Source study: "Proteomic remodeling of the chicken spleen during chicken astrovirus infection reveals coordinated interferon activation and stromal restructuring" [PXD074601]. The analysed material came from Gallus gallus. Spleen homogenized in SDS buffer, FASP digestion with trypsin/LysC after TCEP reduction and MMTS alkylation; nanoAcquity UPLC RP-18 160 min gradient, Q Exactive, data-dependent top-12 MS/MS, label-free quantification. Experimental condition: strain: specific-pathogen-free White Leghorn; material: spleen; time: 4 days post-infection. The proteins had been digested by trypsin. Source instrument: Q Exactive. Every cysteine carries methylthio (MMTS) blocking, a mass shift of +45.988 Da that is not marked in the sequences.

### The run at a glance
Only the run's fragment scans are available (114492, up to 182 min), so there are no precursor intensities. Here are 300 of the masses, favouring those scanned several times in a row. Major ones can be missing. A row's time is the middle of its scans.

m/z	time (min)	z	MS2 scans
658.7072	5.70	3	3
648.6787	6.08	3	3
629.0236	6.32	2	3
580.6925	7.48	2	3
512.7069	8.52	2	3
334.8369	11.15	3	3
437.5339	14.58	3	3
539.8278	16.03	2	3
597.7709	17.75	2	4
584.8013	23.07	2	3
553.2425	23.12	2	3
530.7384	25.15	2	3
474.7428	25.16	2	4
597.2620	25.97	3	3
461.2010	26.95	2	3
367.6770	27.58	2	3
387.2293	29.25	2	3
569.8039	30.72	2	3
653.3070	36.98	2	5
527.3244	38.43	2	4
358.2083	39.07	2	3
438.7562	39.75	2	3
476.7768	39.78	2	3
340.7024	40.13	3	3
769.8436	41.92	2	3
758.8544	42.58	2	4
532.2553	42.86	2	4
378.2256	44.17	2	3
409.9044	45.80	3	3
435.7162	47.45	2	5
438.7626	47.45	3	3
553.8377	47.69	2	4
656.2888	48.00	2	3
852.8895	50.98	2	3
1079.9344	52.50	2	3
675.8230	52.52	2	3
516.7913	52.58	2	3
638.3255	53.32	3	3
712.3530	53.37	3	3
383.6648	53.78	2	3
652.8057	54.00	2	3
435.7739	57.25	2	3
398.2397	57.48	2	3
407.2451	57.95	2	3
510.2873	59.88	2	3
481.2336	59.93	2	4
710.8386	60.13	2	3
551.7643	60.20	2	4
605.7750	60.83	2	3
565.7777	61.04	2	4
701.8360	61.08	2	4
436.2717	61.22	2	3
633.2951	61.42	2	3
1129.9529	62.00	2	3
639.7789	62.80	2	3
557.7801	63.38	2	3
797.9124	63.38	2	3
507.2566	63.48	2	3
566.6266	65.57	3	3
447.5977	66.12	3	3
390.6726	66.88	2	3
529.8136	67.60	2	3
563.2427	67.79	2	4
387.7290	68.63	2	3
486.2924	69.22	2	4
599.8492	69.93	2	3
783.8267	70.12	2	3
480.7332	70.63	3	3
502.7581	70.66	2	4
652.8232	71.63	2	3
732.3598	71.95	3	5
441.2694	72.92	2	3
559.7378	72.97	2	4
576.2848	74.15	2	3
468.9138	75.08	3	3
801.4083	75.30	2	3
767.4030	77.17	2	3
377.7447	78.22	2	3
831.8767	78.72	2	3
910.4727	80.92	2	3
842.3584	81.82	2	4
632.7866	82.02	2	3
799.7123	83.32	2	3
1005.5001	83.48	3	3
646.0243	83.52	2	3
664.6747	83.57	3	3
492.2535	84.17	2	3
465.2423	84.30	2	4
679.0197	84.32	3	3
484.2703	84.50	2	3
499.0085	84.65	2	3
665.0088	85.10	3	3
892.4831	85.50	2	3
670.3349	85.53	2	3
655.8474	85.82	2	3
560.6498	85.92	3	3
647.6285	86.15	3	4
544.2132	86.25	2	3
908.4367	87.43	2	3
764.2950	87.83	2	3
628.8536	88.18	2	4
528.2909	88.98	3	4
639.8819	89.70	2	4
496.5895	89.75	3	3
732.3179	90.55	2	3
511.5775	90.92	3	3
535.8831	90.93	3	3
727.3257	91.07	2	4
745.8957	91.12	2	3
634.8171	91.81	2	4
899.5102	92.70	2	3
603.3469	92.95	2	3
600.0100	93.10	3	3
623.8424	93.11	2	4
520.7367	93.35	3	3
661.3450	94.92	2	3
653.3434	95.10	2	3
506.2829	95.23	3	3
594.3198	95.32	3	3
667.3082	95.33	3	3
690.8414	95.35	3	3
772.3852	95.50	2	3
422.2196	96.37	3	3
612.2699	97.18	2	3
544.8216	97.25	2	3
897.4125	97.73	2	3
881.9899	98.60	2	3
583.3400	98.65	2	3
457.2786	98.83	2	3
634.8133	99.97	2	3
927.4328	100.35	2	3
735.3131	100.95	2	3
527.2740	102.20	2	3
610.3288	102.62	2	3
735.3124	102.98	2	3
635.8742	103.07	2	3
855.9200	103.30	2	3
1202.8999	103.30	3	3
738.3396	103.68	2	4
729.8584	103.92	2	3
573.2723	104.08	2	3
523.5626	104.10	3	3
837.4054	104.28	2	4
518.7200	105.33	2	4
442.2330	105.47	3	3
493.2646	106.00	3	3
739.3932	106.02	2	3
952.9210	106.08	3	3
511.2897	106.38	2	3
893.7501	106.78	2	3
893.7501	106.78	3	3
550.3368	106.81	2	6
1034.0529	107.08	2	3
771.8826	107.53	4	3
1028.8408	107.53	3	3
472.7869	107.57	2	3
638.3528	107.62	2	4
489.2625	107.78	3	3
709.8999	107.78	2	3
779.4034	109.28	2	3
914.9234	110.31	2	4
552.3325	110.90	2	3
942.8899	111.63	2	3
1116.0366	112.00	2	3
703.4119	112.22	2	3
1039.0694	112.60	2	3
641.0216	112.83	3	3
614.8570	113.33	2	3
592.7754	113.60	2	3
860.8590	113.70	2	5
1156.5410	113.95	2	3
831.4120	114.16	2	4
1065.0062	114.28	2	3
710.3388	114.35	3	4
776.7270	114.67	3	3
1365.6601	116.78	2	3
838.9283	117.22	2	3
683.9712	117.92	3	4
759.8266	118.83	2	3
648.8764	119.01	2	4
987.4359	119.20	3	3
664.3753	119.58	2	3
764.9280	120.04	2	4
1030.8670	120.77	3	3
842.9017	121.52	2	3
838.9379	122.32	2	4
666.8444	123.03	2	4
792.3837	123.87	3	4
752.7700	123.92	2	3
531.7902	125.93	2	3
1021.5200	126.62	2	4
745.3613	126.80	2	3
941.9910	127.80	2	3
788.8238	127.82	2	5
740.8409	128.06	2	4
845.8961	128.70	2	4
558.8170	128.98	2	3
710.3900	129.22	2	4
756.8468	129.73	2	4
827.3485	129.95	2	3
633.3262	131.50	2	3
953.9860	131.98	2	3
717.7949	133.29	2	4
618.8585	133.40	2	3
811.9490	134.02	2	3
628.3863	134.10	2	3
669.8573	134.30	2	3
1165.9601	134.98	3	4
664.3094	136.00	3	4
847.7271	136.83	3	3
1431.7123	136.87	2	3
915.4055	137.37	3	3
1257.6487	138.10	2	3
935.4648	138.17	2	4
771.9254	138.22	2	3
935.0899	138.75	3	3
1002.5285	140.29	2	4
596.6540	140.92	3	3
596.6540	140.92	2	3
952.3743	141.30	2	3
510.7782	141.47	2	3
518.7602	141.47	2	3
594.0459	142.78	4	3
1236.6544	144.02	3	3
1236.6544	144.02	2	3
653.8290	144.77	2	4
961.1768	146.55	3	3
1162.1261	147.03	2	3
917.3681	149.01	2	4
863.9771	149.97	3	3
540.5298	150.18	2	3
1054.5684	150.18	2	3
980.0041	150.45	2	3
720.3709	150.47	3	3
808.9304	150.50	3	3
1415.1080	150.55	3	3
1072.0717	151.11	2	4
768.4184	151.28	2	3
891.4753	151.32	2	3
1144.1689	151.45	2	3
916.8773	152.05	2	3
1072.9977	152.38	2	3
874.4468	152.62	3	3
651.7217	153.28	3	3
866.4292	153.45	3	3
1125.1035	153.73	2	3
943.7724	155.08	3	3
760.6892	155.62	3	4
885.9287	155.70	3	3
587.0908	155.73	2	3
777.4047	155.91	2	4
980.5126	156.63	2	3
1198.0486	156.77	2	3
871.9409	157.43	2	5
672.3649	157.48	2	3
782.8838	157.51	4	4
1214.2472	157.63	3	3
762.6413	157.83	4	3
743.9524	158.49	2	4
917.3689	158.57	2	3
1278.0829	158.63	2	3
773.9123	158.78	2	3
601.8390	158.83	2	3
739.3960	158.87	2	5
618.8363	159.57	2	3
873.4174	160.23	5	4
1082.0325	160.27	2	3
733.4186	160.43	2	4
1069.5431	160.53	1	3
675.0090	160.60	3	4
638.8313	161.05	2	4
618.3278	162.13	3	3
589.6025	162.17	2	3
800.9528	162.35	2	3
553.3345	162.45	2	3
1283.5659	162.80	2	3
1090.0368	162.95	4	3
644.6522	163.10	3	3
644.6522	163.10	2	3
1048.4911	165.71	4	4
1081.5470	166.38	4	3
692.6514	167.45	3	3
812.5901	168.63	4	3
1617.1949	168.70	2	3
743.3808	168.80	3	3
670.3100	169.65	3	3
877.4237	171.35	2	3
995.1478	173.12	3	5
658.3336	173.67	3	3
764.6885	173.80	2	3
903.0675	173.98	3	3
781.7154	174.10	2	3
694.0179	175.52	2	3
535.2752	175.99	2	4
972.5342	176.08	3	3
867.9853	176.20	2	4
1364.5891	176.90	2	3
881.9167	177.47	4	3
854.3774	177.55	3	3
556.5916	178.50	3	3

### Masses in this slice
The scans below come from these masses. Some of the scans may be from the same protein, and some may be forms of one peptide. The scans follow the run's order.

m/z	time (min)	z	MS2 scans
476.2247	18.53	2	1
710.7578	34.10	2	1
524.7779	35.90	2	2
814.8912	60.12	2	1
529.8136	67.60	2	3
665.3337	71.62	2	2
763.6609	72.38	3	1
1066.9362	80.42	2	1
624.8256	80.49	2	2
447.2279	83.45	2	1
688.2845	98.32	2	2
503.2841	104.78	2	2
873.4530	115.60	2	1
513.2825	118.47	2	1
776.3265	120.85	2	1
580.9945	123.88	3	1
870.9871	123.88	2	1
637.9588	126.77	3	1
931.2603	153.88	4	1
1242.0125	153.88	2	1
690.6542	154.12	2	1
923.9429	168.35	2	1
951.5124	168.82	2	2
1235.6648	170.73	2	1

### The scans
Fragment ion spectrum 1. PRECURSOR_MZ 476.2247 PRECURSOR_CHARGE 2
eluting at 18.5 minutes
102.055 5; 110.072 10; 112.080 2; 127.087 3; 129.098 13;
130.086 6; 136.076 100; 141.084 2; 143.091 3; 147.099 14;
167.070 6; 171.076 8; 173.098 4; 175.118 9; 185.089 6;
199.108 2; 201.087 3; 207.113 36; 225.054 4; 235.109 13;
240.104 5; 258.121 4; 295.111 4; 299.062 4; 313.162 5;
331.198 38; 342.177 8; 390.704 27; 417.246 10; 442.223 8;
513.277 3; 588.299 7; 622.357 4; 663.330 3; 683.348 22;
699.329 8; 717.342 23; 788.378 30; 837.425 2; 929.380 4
Peak assignments:
ion	m/z
y3	331.198
y5	588.299
y6	717.342
y7	788.378
b2	235.109
y1-NH3	130.086
y6-H2O	699.329
a2	207.113
internal-AE	201.087
Imm-E	102.055
Imm-Y	136.076
Sequences that fit:
- YAEQEPSK (very strong, 99%)
Protein: P2X purinoceptor (P2X1, Q8AWC0)

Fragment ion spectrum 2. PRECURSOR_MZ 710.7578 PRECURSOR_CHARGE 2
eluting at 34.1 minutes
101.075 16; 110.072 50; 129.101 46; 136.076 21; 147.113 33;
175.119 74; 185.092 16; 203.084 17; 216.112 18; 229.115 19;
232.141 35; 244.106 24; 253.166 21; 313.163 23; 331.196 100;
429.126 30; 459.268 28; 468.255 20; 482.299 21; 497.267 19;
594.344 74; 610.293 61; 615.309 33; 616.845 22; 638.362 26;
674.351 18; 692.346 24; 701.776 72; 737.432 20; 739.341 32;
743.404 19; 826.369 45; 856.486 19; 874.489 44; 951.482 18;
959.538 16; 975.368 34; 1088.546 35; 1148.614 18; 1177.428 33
Peak assignments:
ion	m/z
y1	175.119
y5	610.293
y6	739.341
y7	826.369
y8	975.368
y10	1177.428
b4-NH3	429.126
Imm-Y	136.076
Sequences that fit:
- QDSDCSEGTYNR (very strong, 99%)
Protein: P2X purinoceptor (P2X1, Q8AWC0)

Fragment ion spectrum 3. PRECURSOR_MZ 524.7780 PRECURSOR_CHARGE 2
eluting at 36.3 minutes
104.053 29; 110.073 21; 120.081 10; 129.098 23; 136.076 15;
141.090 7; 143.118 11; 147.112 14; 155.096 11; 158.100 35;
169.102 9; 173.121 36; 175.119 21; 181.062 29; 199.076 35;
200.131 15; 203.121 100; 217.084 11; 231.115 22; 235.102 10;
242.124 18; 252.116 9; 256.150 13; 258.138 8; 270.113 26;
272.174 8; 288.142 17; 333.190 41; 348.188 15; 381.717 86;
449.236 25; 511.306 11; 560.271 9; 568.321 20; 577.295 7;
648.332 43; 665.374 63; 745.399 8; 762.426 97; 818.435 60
Peak assignments:
ion	m/z
y1	147.112
y4	348.188
y5	449.236
y6	577.295
y7	648.332
y9	818.435
b2	231.115
y6-NH3	560.271
a2	203.121
Imm-M	104.053
Sequences that fit:
- MVGIAQTGSGK (very strong, 99%)
Protein: RNA helicase (DDX17, A0A1D5PD32)

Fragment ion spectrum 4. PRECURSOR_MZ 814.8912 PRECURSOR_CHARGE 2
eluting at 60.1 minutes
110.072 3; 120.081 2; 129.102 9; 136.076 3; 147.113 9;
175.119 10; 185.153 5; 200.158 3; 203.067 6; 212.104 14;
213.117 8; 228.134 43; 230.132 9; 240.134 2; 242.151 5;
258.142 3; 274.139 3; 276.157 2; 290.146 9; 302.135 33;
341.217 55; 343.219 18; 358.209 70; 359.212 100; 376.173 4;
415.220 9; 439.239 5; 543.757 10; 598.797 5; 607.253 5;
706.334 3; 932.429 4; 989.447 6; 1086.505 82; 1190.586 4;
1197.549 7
Peak assignments:
ion	m/z
y1	175.119
y2	290.146
y6	706.334
y8	932.429
y9	989.447
y10	1086.505
y10^2+	543.757
b2	203.067
b3	302.135
b4	415.220
y11-NH3	1197.549
a3	274.139
internal-VLQ	341.217
Sequences that fit:
- SDVLQPGPEVTTDDR (very strong, 99%)
Protein: SEC24 homolog C, COPII coat complex component (SEC24C, A0A3Q2UGR5)

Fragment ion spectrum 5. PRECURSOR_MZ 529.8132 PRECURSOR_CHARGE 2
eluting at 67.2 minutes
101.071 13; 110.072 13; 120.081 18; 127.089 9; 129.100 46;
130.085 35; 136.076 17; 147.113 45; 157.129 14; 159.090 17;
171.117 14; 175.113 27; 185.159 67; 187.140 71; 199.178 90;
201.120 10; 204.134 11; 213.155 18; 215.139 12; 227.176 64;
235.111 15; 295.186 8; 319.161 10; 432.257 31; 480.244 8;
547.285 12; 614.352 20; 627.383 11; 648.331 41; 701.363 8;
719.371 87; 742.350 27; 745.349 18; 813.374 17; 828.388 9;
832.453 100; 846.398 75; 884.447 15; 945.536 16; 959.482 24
Peak assignments:
ion	m/z
y4	432.257
y5	547.285
y6	648.331
y7	719.371
y8	832.453
y9	945.536
b2	227.176
y7-H2O	701.363
a2	199.178
Sequences that fit:
- ILIATDVASR (weak, 60%)
- ILLATDVASR (very weak, 35%)
Leucine and isoleucine cannot be told apart here.
Protein: RNA helicase (DDX17, A0A1D5PD32)

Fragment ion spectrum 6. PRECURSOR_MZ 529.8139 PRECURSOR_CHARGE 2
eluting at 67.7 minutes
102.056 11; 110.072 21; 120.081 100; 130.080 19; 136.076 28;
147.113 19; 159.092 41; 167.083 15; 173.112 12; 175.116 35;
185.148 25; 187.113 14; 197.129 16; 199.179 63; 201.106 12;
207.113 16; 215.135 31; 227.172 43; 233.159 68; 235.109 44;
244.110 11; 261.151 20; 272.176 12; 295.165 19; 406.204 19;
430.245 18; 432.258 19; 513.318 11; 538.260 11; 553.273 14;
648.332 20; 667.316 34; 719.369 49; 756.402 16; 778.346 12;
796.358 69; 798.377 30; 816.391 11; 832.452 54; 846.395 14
Peak assignments:
ion	m/z
y1	175.116
y4	432.258
y6	648.332
y7	719.369
y8	832.452
b2	227.172
a2	199.179
Sequences that fit:
- ILIATDVASR (weak, 60%)
- ILLATDVASR (very weak, 35%)
Leucine and isoleucine cannot be told apart here.
Protein: RNA helicase (DDX17, A0A1D5PD32)

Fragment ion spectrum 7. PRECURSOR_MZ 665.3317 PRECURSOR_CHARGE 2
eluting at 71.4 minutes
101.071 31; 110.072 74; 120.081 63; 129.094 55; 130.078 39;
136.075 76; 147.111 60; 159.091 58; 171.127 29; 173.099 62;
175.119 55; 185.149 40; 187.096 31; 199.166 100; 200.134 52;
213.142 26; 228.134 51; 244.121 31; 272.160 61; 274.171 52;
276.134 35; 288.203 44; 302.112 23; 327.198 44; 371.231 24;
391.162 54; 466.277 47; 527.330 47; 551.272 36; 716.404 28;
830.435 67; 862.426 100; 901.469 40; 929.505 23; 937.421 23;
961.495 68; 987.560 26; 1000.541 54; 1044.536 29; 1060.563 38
Peak assignments:
ion	m/z
y1	175.119
y2	288.203
y5	527.330
y9	929.505
y10	1044.536
Sequences that fit:
- ADVDSDSLPAAIR (strong, 90%)
Protein: SEC24 homolog C, COPII coat complex component (SEC24C, A0A3Q2UGR5)

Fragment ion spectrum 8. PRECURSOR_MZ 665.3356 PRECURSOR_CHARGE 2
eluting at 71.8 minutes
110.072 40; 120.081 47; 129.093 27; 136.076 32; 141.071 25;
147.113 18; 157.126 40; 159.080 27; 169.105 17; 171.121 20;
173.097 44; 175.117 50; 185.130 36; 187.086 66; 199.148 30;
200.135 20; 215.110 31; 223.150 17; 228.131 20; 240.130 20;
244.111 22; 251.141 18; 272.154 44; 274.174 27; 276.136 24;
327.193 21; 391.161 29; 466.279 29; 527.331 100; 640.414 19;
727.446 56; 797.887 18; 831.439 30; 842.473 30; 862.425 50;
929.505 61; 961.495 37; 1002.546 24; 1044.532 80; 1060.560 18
Same precursor as scan 7 and at about the same time. Shared peaks include scan 7's y1, y5, y9 and y10.
Peak assignments:
ion	m/z
y1	175.117
y5	527.331
y6	640.414
y7	727.446
y8	842.473
y9	929.505
y10	1044.532
Sequences that fit:
- ADVDSDSLPAAIR (very strong, 99%)
Protein: SEC24 homolog C, COPII coat complex component (SEC24C, A0A3Q2UGR5)

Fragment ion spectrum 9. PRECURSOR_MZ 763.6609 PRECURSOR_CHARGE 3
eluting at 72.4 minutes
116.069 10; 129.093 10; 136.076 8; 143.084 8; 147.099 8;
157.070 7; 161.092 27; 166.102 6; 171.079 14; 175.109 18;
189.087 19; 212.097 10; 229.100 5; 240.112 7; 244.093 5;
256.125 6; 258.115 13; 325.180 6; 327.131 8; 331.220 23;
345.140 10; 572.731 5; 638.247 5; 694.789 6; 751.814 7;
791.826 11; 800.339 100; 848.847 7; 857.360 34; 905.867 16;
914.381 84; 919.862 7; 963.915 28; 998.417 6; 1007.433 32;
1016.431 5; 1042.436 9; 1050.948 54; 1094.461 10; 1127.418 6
Peak assignments:
ion	m/z
y2	331.220
y8^2+	572.731
y9^2+	638.247
y10^2+	694.789
y11^2+	751.814
y12^2+	800.339
y13^2+	857.360
y14^2+	914.381
y15^2+	963.915
y16^2+	1007.433
y17^2+	1050.948
y18^2+	1094.461
b2	189.087
y8-NH3	1127.418
y12-NH3^2+	791.826
y13-NH3^2+	848.847
y14-NH3^2+	905.867
y17-NH3^2+	1042.436
b2-H2O	171.079
b4-H2O	345.140
a2	161.092
Imm-Y	136.076
Sequences that fit:
- TSSSVNNPNLMYQEECDRR (very strong, 99%)
Protein: RNA helicase (DDX17, A0A1D5PD32)

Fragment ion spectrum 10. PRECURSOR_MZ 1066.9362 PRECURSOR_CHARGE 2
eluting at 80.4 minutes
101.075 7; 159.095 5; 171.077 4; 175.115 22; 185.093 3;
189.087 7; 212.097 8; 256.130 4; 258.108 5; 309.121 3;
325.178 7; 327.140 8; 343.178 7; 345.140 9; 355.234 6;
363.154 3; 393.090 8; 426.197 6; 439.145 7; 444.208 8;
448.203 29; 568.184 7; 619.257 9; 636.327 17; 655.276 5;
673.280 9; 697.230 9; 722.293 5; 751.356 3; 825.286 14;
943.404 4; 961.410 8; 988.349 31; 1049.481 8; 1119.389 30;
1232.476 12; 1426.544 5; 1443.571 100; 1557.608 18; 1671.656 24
Peak assignments:
ion	m/z
y3	439.145
y4	568.184
y5	697.230
y6	825.286
y7	988.349
y8	1119.389
y9	1232.476
y11	1443.571
y11^2+	722.293
y12	1557.608
y13	1671.656
b2	189.087
b4	363.154
y11-NH3	1426.544
b2-H2O	171.077
b3-H2O	258.108
b4-H2O	345.140
b5-H2O	444.208
b7-NH3	673.280
Sequences that fit:
- TSSSVNNPNLMYQEECDR (very strong, 99%)
Protein: RNA helicase (DDX17, A0A1D5PD32)

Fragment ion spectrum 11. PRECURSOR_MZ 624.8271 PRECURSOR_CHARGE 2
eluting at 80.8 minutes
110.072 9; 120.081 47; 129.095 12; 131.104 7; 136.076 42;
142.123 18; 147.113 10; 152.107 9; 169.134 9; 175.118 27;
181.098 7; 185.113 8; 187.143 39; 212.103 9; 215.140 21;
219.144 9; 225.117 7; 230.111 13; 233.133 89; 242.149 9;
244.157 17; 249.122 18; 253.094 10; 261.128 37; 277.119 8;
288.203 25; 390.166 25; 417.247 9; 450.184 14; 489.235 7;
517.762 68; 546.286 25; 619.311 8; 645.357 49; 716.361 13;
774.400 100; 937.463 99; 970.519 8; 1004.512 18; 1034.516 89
Peak assignments:
ion	m/z
y1	175.118
y2	288.203
y3	417.247
y4	546.286
y5	645.357
y6	774.400
y7	937.463
y8	1034.516
y8^2+	517.762
b2	215.140
a2	187.143
internal-PYE	390.166
internal-PYEV	489.235
Imm-Y	136.076
Sequences that fit:
- LTPYEVEELR (very strong, 99%)
Protein: RNA helicase (DDX17, A0A1D5PD32)

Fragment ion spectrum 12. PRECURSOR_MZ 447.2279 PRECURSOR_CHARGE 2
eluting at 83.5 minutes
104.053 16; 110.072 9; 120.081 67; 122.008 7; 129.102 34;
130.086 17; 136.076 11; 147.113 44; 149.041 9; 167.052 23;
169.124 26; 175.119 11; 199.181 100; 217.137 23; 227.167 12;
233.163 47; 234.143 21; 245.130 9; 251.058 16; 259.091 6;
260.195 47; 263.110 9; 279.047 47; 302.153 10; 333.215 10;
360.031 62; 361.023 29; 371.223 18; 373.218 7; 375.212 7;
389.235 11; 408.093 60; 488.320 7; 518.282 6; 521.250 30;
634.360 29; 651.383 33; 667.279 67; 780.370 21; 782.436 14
Peak assignments:
ion	m/z
y1	147.113
y2	260.195
y3	389.235
y4	518.282
y5	667.279
y6	780.370
y1-H2O	129.102
y1-NH3	130.086
y3-H2O	371.223
a2	199.181
Sequences that fit:
- LICEELK (very strong, 99%)
Protein: SEC24 homolog C, COPII coat complex component (SEC24C, A0A3Q2UGR5)

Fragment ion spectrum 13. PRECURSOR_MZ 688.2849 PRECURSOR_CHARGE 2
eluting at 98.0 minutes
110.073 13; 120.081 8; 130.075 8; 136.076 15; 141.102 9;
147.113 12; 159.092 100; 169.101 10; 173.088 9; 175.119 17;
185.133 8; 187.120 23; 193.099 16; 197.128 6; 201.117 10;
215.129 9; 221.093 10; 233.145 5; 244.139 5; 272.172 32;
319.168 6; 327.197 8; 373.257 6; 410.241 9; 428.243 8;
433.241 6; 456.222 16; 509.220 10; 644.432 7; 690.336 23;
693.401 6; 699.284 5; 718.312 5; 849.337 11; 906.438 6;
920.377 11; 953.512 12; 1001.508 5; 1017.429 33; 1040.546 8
Peak assignments:
ion	m/z
y1	147.113
y4	456.222
y6	718.312
y7	849.337
y8	920.377
y9	1017.429
y9^2+	509.220
Imm-H	110.073
Imm-W	159.092
Sequences that fit:
- DGWPAMCIHGDK (very strong, 99%)
Protein: RNA helicase (DDX17, A0A1D5PD32)

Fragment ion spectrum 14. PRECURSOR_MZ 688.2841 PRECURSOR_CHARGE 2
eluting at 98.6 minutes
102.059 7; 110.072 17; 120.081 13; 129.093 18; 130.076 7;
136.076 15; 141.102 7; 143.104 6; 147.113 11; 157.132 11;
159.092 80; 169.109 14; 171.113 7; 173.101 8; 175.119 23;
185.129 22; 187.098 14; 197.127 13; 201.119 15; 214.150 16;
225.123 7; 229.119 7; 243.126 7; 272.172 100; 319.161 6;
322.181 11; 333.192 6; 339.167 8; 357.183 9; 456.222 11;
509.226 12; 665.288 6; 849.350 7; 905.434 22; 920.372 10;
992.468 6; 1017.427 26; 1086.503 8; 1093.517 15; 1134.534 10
Same precursor as scan 13. The peaks in common include that scan's y1, y4, y7, y8, y9 and y9^2+.
Peak assignments:
ion	m/z
y1	147.113
y3	319.161
y4	456.222
y7	849.350
y8	920.372
y9	1017.427
y9^2+	509.226
Imm-H	110.072
Imm-W	159.092
Sequences that fit:
- DGWPAMCIHGDK (very strong, 99%)
Protein: RNA helicase (DDX17, A0A1D5PD32)

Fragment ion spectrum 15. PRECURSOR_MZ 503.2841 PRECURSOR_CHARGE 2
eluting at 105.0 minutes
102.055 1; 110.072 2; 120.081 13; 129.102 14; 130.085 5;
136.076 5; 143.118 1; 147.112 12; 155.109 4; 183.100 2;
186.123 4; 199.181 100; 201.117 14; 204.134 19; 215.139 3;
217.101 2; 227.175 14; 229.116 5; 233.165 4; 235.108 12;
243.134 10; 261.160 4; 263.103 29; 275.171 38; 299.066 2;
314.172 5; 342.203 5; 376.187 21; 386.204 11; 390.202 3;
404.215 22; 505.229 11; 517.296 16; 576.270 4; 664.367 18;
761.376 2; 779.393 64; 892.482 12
Peak assignments:
ion	m/z
y1	147.112
y2	204.134
y3	275.171
y4	404.215
y5	517.296
y6	664.367
y7	779.393
y7^2+	390.202
y8	892.482
b2	227.175
b3	342.203
y1-H2O	129.102
y1-NH3	130.085
y2-H2O	186.123
y4-H2O	386.204
y7-H2O	761.376
a2	199.181
internal-LE-CO	215.139
internal-ID	229.116
internal-FL-CO	233.165
internal-DF-CO	235.108
internal-LE	243.134
internal-FL	261.160
internal-DF	263.103
internal-LEA	314.172
internal-IDF	376.187
internal-DFLE	505.229
Imm-E	102.055
Imm-F	120.081
Sequences that fit:
- LIDFLEAGK (very strong, 99%)
Protein: RNA helicase (DDX17, A0A1D5PD32)

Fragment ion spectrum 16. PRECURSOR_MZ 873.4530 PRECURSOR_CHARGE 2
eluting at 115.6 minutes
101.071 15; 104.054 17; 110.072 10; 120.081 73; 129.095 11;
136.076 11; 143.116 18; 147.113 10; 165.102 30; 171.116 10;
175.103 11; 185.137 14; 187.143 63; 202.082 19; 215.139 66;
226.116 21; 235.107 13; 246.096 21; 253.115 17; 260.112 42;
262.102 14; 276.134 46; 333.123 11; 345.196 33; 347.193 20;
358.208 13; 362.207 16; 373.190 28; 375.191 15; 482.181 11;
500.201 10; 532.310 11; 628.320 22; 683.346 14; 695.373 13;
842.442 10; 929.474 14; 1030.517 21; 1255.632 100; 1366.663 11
Peak assignments:
ion	m/z
y1	147.113
y5	532.310
y6	695.373
y7	842.442
y8	929.474
y9	1030.517
y11	1255.632
y11^2+	628.320
b2	215.139
b3	362.207
y12-NH3	1366.663
y12-H2O^2+	683.346
a2	187.143
internal-SN	202.082
internal-SF	235.107
internal-FQ	276.134
internal-FQP	373.190
Imm-Q	101.071
Imm-F	120.081
Imm-Y	136.076
Sequences that fit:
- TLFQPQTSFYSNLAK with an M+1 precursor (very strong, 99%)
Protein: SEC24 homolog C, COPII coat complex component (SEC24C, A0A3Q2UGR5)

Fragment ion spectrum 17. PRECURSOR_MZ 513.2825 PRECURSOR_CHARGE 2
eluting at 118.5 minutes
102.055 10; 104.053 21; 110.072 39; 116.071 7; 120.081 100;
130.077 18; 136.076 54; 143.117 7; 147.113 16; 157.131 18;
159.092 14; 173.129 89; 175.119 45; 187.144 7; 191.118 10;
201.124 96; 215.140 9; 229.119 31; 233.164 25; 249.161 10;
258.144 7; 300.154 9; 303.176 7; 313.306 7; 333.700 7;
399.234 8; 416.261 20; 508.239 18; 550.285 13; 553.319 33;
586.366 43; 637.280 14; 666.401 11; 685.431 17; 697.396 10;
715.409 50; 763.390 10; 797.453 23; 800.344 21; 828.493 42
Peak assignments:
ion	m/z
y1	175.119
y2	303.176
y3	416.261
y4	553.319
y5	666.401
y5^2+	333.700
y6	797.453
y6^2+	399.234
b2	229.119
a2	201.124
Imm-M	104.053
Imm-H	110.072
Sequences that fit:
- IDMLHLQR (very strong, 99%)
Protein: SEC24 homolog C, COPII coat complex component (SEC24C, A0A3Q2UGR5)

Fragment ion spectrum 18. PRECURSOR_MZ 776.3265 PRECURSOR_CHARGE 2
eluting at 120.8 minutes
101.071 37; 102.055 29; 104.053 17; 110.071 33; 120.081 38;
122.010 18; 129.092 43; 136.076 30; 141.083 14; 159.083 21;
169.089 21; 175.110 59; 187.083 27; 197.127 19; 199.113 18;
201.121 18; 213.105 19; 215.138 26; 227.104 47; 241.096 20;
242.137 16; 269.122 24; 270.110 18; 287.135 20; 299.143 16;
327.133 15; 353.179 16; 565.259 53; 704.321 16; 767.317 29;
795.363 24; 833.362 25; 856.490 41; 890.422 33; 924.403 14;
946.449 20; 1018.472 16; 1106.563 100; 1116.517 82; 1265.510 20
Peak assignments:
ion	m/z
y5	565.259
y8	890.422
y10	1116.517
y11	1265.510
b3	287.135
b3-H2O	269.122
b3-NH3	270.110
a1	101.071
p-H2O^2+	767.317
Imm-E	102.055
Sequences that fit:
- QGTCPELPDAGLCR (strong, 90%)
Protein: P2X purinoceptor (P2X1, Q8AWC0)

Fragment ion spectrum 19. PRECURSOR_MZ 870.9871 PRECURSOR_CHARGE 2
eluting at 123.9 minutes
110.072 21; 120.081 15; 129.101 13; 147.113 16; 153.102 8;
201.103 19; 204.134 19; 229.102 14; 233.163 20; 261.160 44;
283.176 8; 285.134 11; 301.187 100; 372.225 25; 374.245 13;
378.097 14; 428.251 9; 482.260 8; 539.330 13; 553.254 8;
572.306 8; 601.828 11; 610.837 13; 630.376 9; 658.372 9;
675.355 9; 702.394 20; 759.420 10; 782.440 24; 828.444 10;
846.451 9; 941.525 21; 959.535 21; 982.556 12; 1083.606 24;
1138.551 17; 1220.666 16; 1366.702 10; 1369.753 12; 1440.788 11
Peak assignments:
ion	m/z
y1	147.113
y2	204.134
y3	301.187
y4	372.225
y6	572.306
y8	782.440
y10	982.556
y11	1083.606
y12	1220.666
y12^2+	610.837
b2	261.160
b3	374.245
b5	658.372
b6	759.420
b7	846.451
b8	959.535
b12	1369.753
b13	1440.788
y3-H2O	283.176
y12-H2O^2+	601.828
b7-H2O	828.444
b8-H2O	941.525
a2	233.163
a5	630.376
internal-FH	285.134
internal-PIAEA	482.260
Imm-H	110.072
Imm-F	120.081
Sequences that fit:
- LFIFHTSLPIAEAPGK (very strong, 99%)
Protein: SEC24 homolog C, COPII coat complex component (SEC24C, A0A3Q2UGR5)

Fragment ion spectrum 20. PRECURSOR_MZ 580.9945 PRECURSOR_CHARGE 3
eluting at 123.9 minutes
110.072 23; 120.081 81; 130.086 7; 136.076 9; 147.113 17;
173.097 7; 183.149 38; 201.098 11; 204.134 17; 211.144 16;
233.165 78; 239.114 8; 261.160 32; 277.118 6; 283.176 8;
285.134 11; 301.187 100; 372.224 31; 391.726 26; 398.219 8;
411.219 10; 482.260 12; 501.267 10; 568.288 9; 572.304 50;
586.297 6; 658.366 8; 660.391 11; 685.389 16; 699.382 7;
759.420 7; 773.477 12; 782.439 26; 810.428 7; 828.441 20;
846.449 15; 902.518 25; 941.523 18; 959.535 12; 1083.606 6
The same neutral mass as scan 19, at another charge and at about the same time. Shared peaks include that scan's b8, y1, y2, y3, y4, y6, y8 and y11.
Peak assignments:
ion	m/z
y1	147.113
y2	204.134
y3	301.187
y4	372.224
y5	501.267
y6	572.304
y7	685.389
y8	782.439
y8^2+	391.726
y11	1083.606
b2	261.160
b5	658.366
b6	759.420
b7	846.449
b8	959.535
y1-NH3	130.086
y3-H2O	283.176
b7-H2O	828.441
b8-H2O	941.523
a2	233.165
internal-LP-CO	183.149
internal-LP	211.144
internal-HT	239.114
internal-FH	285.134
internal-IFH	398.219
internal-PIAEA	482.260
Imm-H	110.072
Imm-F	120.081
Sequences that fit:
- LFIFHTSLPIAEAPGK (very strong, 99%)
Protein: SEC24 homolog C, COPII coat complex component (SEC24C, A0A3Q2UGR5)

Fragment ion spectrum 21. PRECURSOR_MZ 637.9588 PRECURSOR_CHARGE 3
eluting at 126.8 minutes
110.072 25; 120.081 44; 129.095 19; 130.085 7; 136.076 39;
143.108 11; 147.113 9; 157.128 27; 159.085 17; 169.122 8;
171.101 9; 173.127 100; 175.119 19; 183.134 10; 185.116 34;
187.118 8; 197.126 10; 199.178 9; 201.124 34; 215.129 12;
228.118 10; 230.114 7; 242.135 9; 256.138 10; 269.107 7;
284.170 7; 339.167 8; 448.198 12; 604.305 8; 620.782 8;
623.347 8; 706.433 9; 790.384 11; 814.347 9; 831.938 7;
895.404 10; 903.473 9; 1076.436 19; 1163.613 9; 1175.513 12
Peak assignments:
ion	m/z
y1	147.113
y2	284.170
y6	814.347
y8	1076.436
y9	1175.513
b2	201.124
y1-NH3	130.085
a2	173.127
internal-HM	269.107
Imm-H	110.072
Imm-F	120.081
Imm-Y	136.076
Sequences that fit:
- SLTGGASYVDFLCHMHK (moderate, 80%)
- something else (very weak, 20%)
Protein: SEC24 homolog C, COPII coat complex component (SEC24C, A0A3Q2UGR5), if the peptide is right

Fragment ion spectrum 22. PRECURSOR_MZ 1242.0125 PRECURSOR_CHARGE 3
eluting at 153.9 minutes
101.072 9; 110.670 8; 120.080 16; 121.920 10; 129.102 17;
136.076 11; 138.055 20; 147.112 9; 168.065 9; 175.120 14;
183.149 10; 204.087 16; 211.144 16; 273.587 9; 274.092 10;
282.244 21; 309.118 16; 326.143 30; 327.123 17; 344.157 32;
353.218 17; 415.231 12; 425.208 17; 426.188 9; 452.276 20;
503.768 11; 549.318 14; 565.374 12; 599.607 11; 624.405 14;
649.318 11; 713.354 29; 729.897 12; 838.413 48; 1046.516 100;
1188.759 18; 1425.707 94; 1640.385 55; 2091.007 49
Peak assignments:
ion	m/z
y1	175.120
y8	838.413
y13	1425.707
y13^2+	713.354
y19^2+	1046.516
y31^2+	1640.385
b3	344.157
b3-H2O	326.143
b3-NH3	327.123
b4-H2O	425.208
a1	101.072
internal-PL-CO	183.149
internal-PL	211.144
internal-PLAA	353.218
Imm-Y	136.076
Sequences that fit:
- QSQVPLAAVIKPLATLPPEETLPYLVDHGESGPVR with an M+2 precursor (weak, 60%)
- something else (weak, 40%)
Protein: SEC24 homolog C, COPII coat complex component (SEC24C, A0A3Q2UGR5), if the peptide is right

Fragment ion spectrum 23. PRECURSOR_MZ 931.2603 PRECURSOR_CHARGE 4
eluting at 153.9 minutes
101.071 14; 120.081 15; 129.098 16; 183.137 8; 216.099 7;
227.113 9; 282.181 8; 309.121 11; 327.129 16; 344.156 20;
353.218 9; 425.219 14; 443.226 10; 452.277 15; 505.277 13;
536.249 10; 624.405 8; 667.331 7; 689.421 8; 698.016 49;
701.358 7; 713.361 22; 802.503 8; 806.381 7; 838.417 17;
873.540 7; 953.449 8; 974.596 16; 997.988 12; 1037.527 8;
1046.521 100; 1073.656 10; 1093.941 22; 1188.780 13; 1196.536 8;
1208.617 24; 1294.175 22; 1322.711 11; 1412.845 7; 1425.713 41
Peak assignments:
ion	m/z
y7	701.358
y8	838.417
y9	953.449
y13	1425.713
y13^2+	713.361
y18^2+	997.988
y19^2+	1046.521
y19^3+	698.016
y24^2+	1294.175
y31^3+	1093.941
b2	216.099
b3	344.156
b4	443.226
b3-NH3	327.129
b4-H2O	425.219
a1	101.071
internal-PLA	282.181
internal-PLAA	353.218
internal-PPEETL	667.331
Sequences that fit:
- QSQVPLAAVIKPLATLPPEETLPYLVDHGESGPVR (strong, 90%)
Protein: SEC24 homolog C, COPII coat complex component (SEC24C, A0A3Q2UGR5)

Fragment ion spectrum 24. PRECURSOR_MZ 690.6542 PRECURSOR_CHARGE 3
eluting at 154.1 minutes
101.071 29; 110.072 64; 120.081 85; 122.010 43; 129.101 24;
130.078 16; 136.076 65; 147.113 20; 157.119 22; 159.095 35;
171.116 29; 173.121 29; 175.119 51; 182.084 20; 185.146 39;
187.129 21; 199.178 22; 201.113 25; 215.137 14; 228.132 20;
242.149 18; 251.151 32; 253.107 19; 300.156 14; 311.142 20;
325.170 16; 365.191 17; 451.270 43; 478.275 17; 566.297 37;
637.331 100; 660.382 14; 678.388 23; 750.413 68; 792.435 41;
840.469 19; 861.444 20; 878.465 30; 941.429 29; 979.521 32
Peak assignments:
ion	m/z
y1	175.119
y3	451.270
y4	566.297
y5	637.331
y6	750.413
y7	878.465
y8	979.521
b2	251.151
b3	365.191
b4	478.275
b6	678.388
b7	792.435
b8	941.429
y7-NH3	861.444
b6-H2O	660.382
internal-NL	228.132
internal-QL	242.149
internal-LAD	300.156
Imm-Q	101.071
Imm-H	110.072
Imm-Y	136.076
Sequences that fit:
- IHNLSLNCCTQLADLYR with an M+1 precursor (very strong, 99%)
Protein: SEC24 homolog C, COPII coat complex component (SEC24C, A0A3Q2UGR5)

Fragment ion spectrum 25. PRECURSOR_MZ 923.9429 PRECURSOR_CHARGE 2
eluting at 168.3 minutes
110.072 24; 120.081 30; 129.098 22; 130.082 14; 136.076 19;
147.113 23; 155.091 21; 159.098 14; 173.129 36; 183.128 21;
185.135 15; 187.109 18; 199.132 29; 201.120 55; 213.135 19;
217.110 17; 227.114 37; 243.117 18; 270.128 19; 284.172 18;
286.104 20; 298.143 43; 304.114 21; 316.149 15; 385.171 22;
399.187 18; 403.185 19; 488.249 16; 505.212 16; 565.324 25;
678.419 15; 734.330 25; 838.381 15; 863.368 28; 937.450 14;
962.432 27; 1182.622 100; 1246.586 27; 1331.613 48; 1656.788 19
Peak assignments:
ion	m/z
y1	147.113
y5	565.324
y6	678.419
y10	1182.622
y11	1331.613
b2	201.120
b3	316.149
b4	403.185
b3-H2O	298.143
b4-H2O	385.171
a2	173.129
internal-TDS-H2O	286.104
internal-TDS	304.114
internal-PMFE	505.212
Imm-F	120.081
Imm-Y	136.076
Sequences that fit:
- VTDSLCPMFELGYVVK (very strong, 99%)
Protein: P2X purinoceptor (P2X1, Q8AWC0)
Likely interfering peptide: ICDPGLTSFEPEALGNLVEGMDFHK [z=3] - y2 284.172, y6 734.330, y7 863.368, y8 962.432, y11 1246.586

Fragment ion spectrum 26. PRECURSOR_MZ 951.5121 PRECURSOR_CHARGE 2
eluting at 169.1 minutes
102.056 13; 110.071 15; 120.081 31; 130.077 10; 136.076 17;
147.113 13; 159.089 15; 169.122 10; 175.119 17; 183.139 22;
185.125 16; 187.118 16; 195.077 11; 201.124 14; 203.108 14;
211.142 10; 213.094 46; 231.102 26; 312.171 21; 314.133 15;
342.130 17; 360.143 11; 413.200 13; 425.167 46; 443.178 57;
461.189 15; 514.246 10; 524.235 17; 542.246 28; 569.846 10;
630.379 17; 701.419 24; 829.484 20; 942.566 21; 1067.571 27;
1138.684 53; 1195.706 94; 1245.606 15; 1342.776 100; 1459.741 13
Peak assignments:
ion	m/z
y1	147.113
y6	630.379
y7	701.419
y8	829.484
y9	942.566
y11	1138.684
y11^2+	569.846
y12	1195.706
y13	1342.776
b3	360.143
b4	461.189
b3-H2O	342.130
b4-H2O	443.178
b5-H2O	542.246
a1	102.056
internal-TV	201.124
Imm-F	120.081
Sequences that fit:
- ETETVFGPVIQAGLEALK (very strong, 99%)
Protein: SEC24 homolog C, COPII coat complex component (SEC24C, A0A3Q2UGR5)

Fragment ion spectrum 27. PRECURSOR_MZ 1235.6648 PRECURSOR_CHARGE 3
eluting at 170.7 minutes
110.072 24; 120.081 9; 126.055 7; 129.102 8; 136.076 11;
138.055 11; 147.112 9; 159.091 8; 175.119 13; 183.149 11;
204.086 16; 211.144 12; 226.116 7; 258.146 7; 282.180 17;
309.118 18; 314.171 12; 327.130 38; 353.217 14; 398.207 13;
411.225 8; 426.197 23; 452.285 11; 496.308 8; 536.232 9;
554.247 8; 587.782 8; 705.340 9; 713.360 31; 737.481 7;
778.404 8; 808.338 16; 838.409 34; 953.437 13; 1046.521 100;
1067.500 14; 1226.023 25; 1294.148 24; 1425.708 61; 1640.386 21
Against scan 23, this peptide measures about 17.04 Da lighter. Shared peaks include scan 23's y8, y9, y13, y13^2+ and y19^2+. Shifted by that mass: that scan's b4 to 426.197.
Peak assignments:
ion	m/z
y1	175.119
y5^2+	258.146
y8	838.409
y9	953.437
y13	1425.708
y13^2+	713.360
y19^2+	1046.521
y31^2+	1640.386
b3	327.130
b4	426.197
b8	778.404
b3-H2O	309.118
internal-PL-CO	183.149
internal-PL	211.144
internal-PLA	282.180
internal-PLAA	353.217
internal-PLAAV	452.285
internal-PLATL	496.308
internal-PPEET	554.247
Imm-H	110.072
Imm-Y	136.076
Sequences that fit:
- (pyro)-QSQVPLAAVIKPLATLPPEETLPYLVDHGESGPVR (strong, 90%)
Protein: SEC24 homolog C, COPII coat complex component (SEC24C, A0A3Q2UGR5)

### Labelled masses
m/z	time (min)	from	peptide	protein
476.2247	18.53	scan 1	YAEQEPSK	P2X1
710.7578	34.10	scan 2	QDSDCSEGTYNR	P2X1
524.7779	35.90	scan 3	MVGIAQTGSGK	DDX17
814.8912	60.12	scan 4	SDVLQPGPEVTTDDR	SEC24C
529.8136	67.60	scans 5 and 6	ILIATDVASR (I or L uncertain)	DDX17
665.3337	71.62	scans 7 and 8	ADVDSDSLPAAIR	SEC24C
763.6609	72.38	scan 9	TSSSVNNPNLMYQEECDRR	DDX17
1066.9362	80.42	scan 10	TSSSVNNPNLMYQEECDR	DDX17
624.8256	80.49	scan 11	LTPYEVEELR	DDX17
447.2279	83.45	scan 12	LICEELK	SEC24C
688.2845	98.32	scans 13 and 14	DGWPAMCIHGDK	DDX17
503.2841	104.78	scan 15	LIDFLEAGK	DDX17
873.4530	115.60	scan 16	TLFQPQTSFYSNLAK with an M+1 precursor	SEC24C
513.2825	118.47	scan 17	IDMLHLQR	SEC24C
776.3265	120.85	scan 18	QGTCPELPDAGLCR	P2X1
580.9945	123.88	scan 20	LFIFHTSLPIAEAPGK	SEC24C
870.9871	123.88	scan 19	LFIFHTSLPIAEAPGK	SEC24C
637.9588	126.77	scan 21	SLTGGASYVDFLCHMHK (uncertain)	SEC24C, if the peptide is right
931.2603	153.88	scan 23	QSQVPLAAVIKPLATLPPEETLPYLVDHGESGPVR	SEC24C
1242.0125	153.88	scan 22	QSQVPLAAVIKPLATLPPEETLPYLVDHGESGPVR with an M+2 precursor (uncertain)	SEC24C, if the peptide is right
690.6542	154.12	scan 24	IHNLSLNCCTQLADLYR with an M+1 precursor	SEC24C
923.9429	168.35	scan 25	VTDSLCPMFELGYVVK	P2X1
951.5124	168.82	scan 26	ETETVFGPVIQAGLEALK	SEC24C
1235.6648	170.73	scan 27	(pyro)-QSQVPLAAVIKPLATLPPEETLPYLVDHGESGPVR	SEC24C

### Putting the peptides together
- Scans 1, 2, 18 and 25: 4 peptides of P2X purinoceptor (P2X1, Q8AWC0). These scans cover residues 116-141, 224-239 and 373-380 of its 392 residues.
- Scans 3, 5, 6, 9, 10, 11, 13, 14 and 15: 7 peptides of RNA helicase (DDX17, A0A1D5PD32). These scans cover residues 63-72, 130-140, 224-232, 360-371, 390-399 and 489-507 of its 655 residues.
- Scans 4, 7, 8, 12, 16, 17, 19, 20, 23, 24, 26 and 27: 9 peptides of SEC24 homolog C, COPII coat complex component (SEC24C, A0A3Q2UGR5). These scans cover residues 438-472, 570-576, 662-679, 687-702, 719-733, 872-888, 962-976, 1005-1017 and 1084-1091 of its 1142 residues. Scans 21 and 22 may belong here too.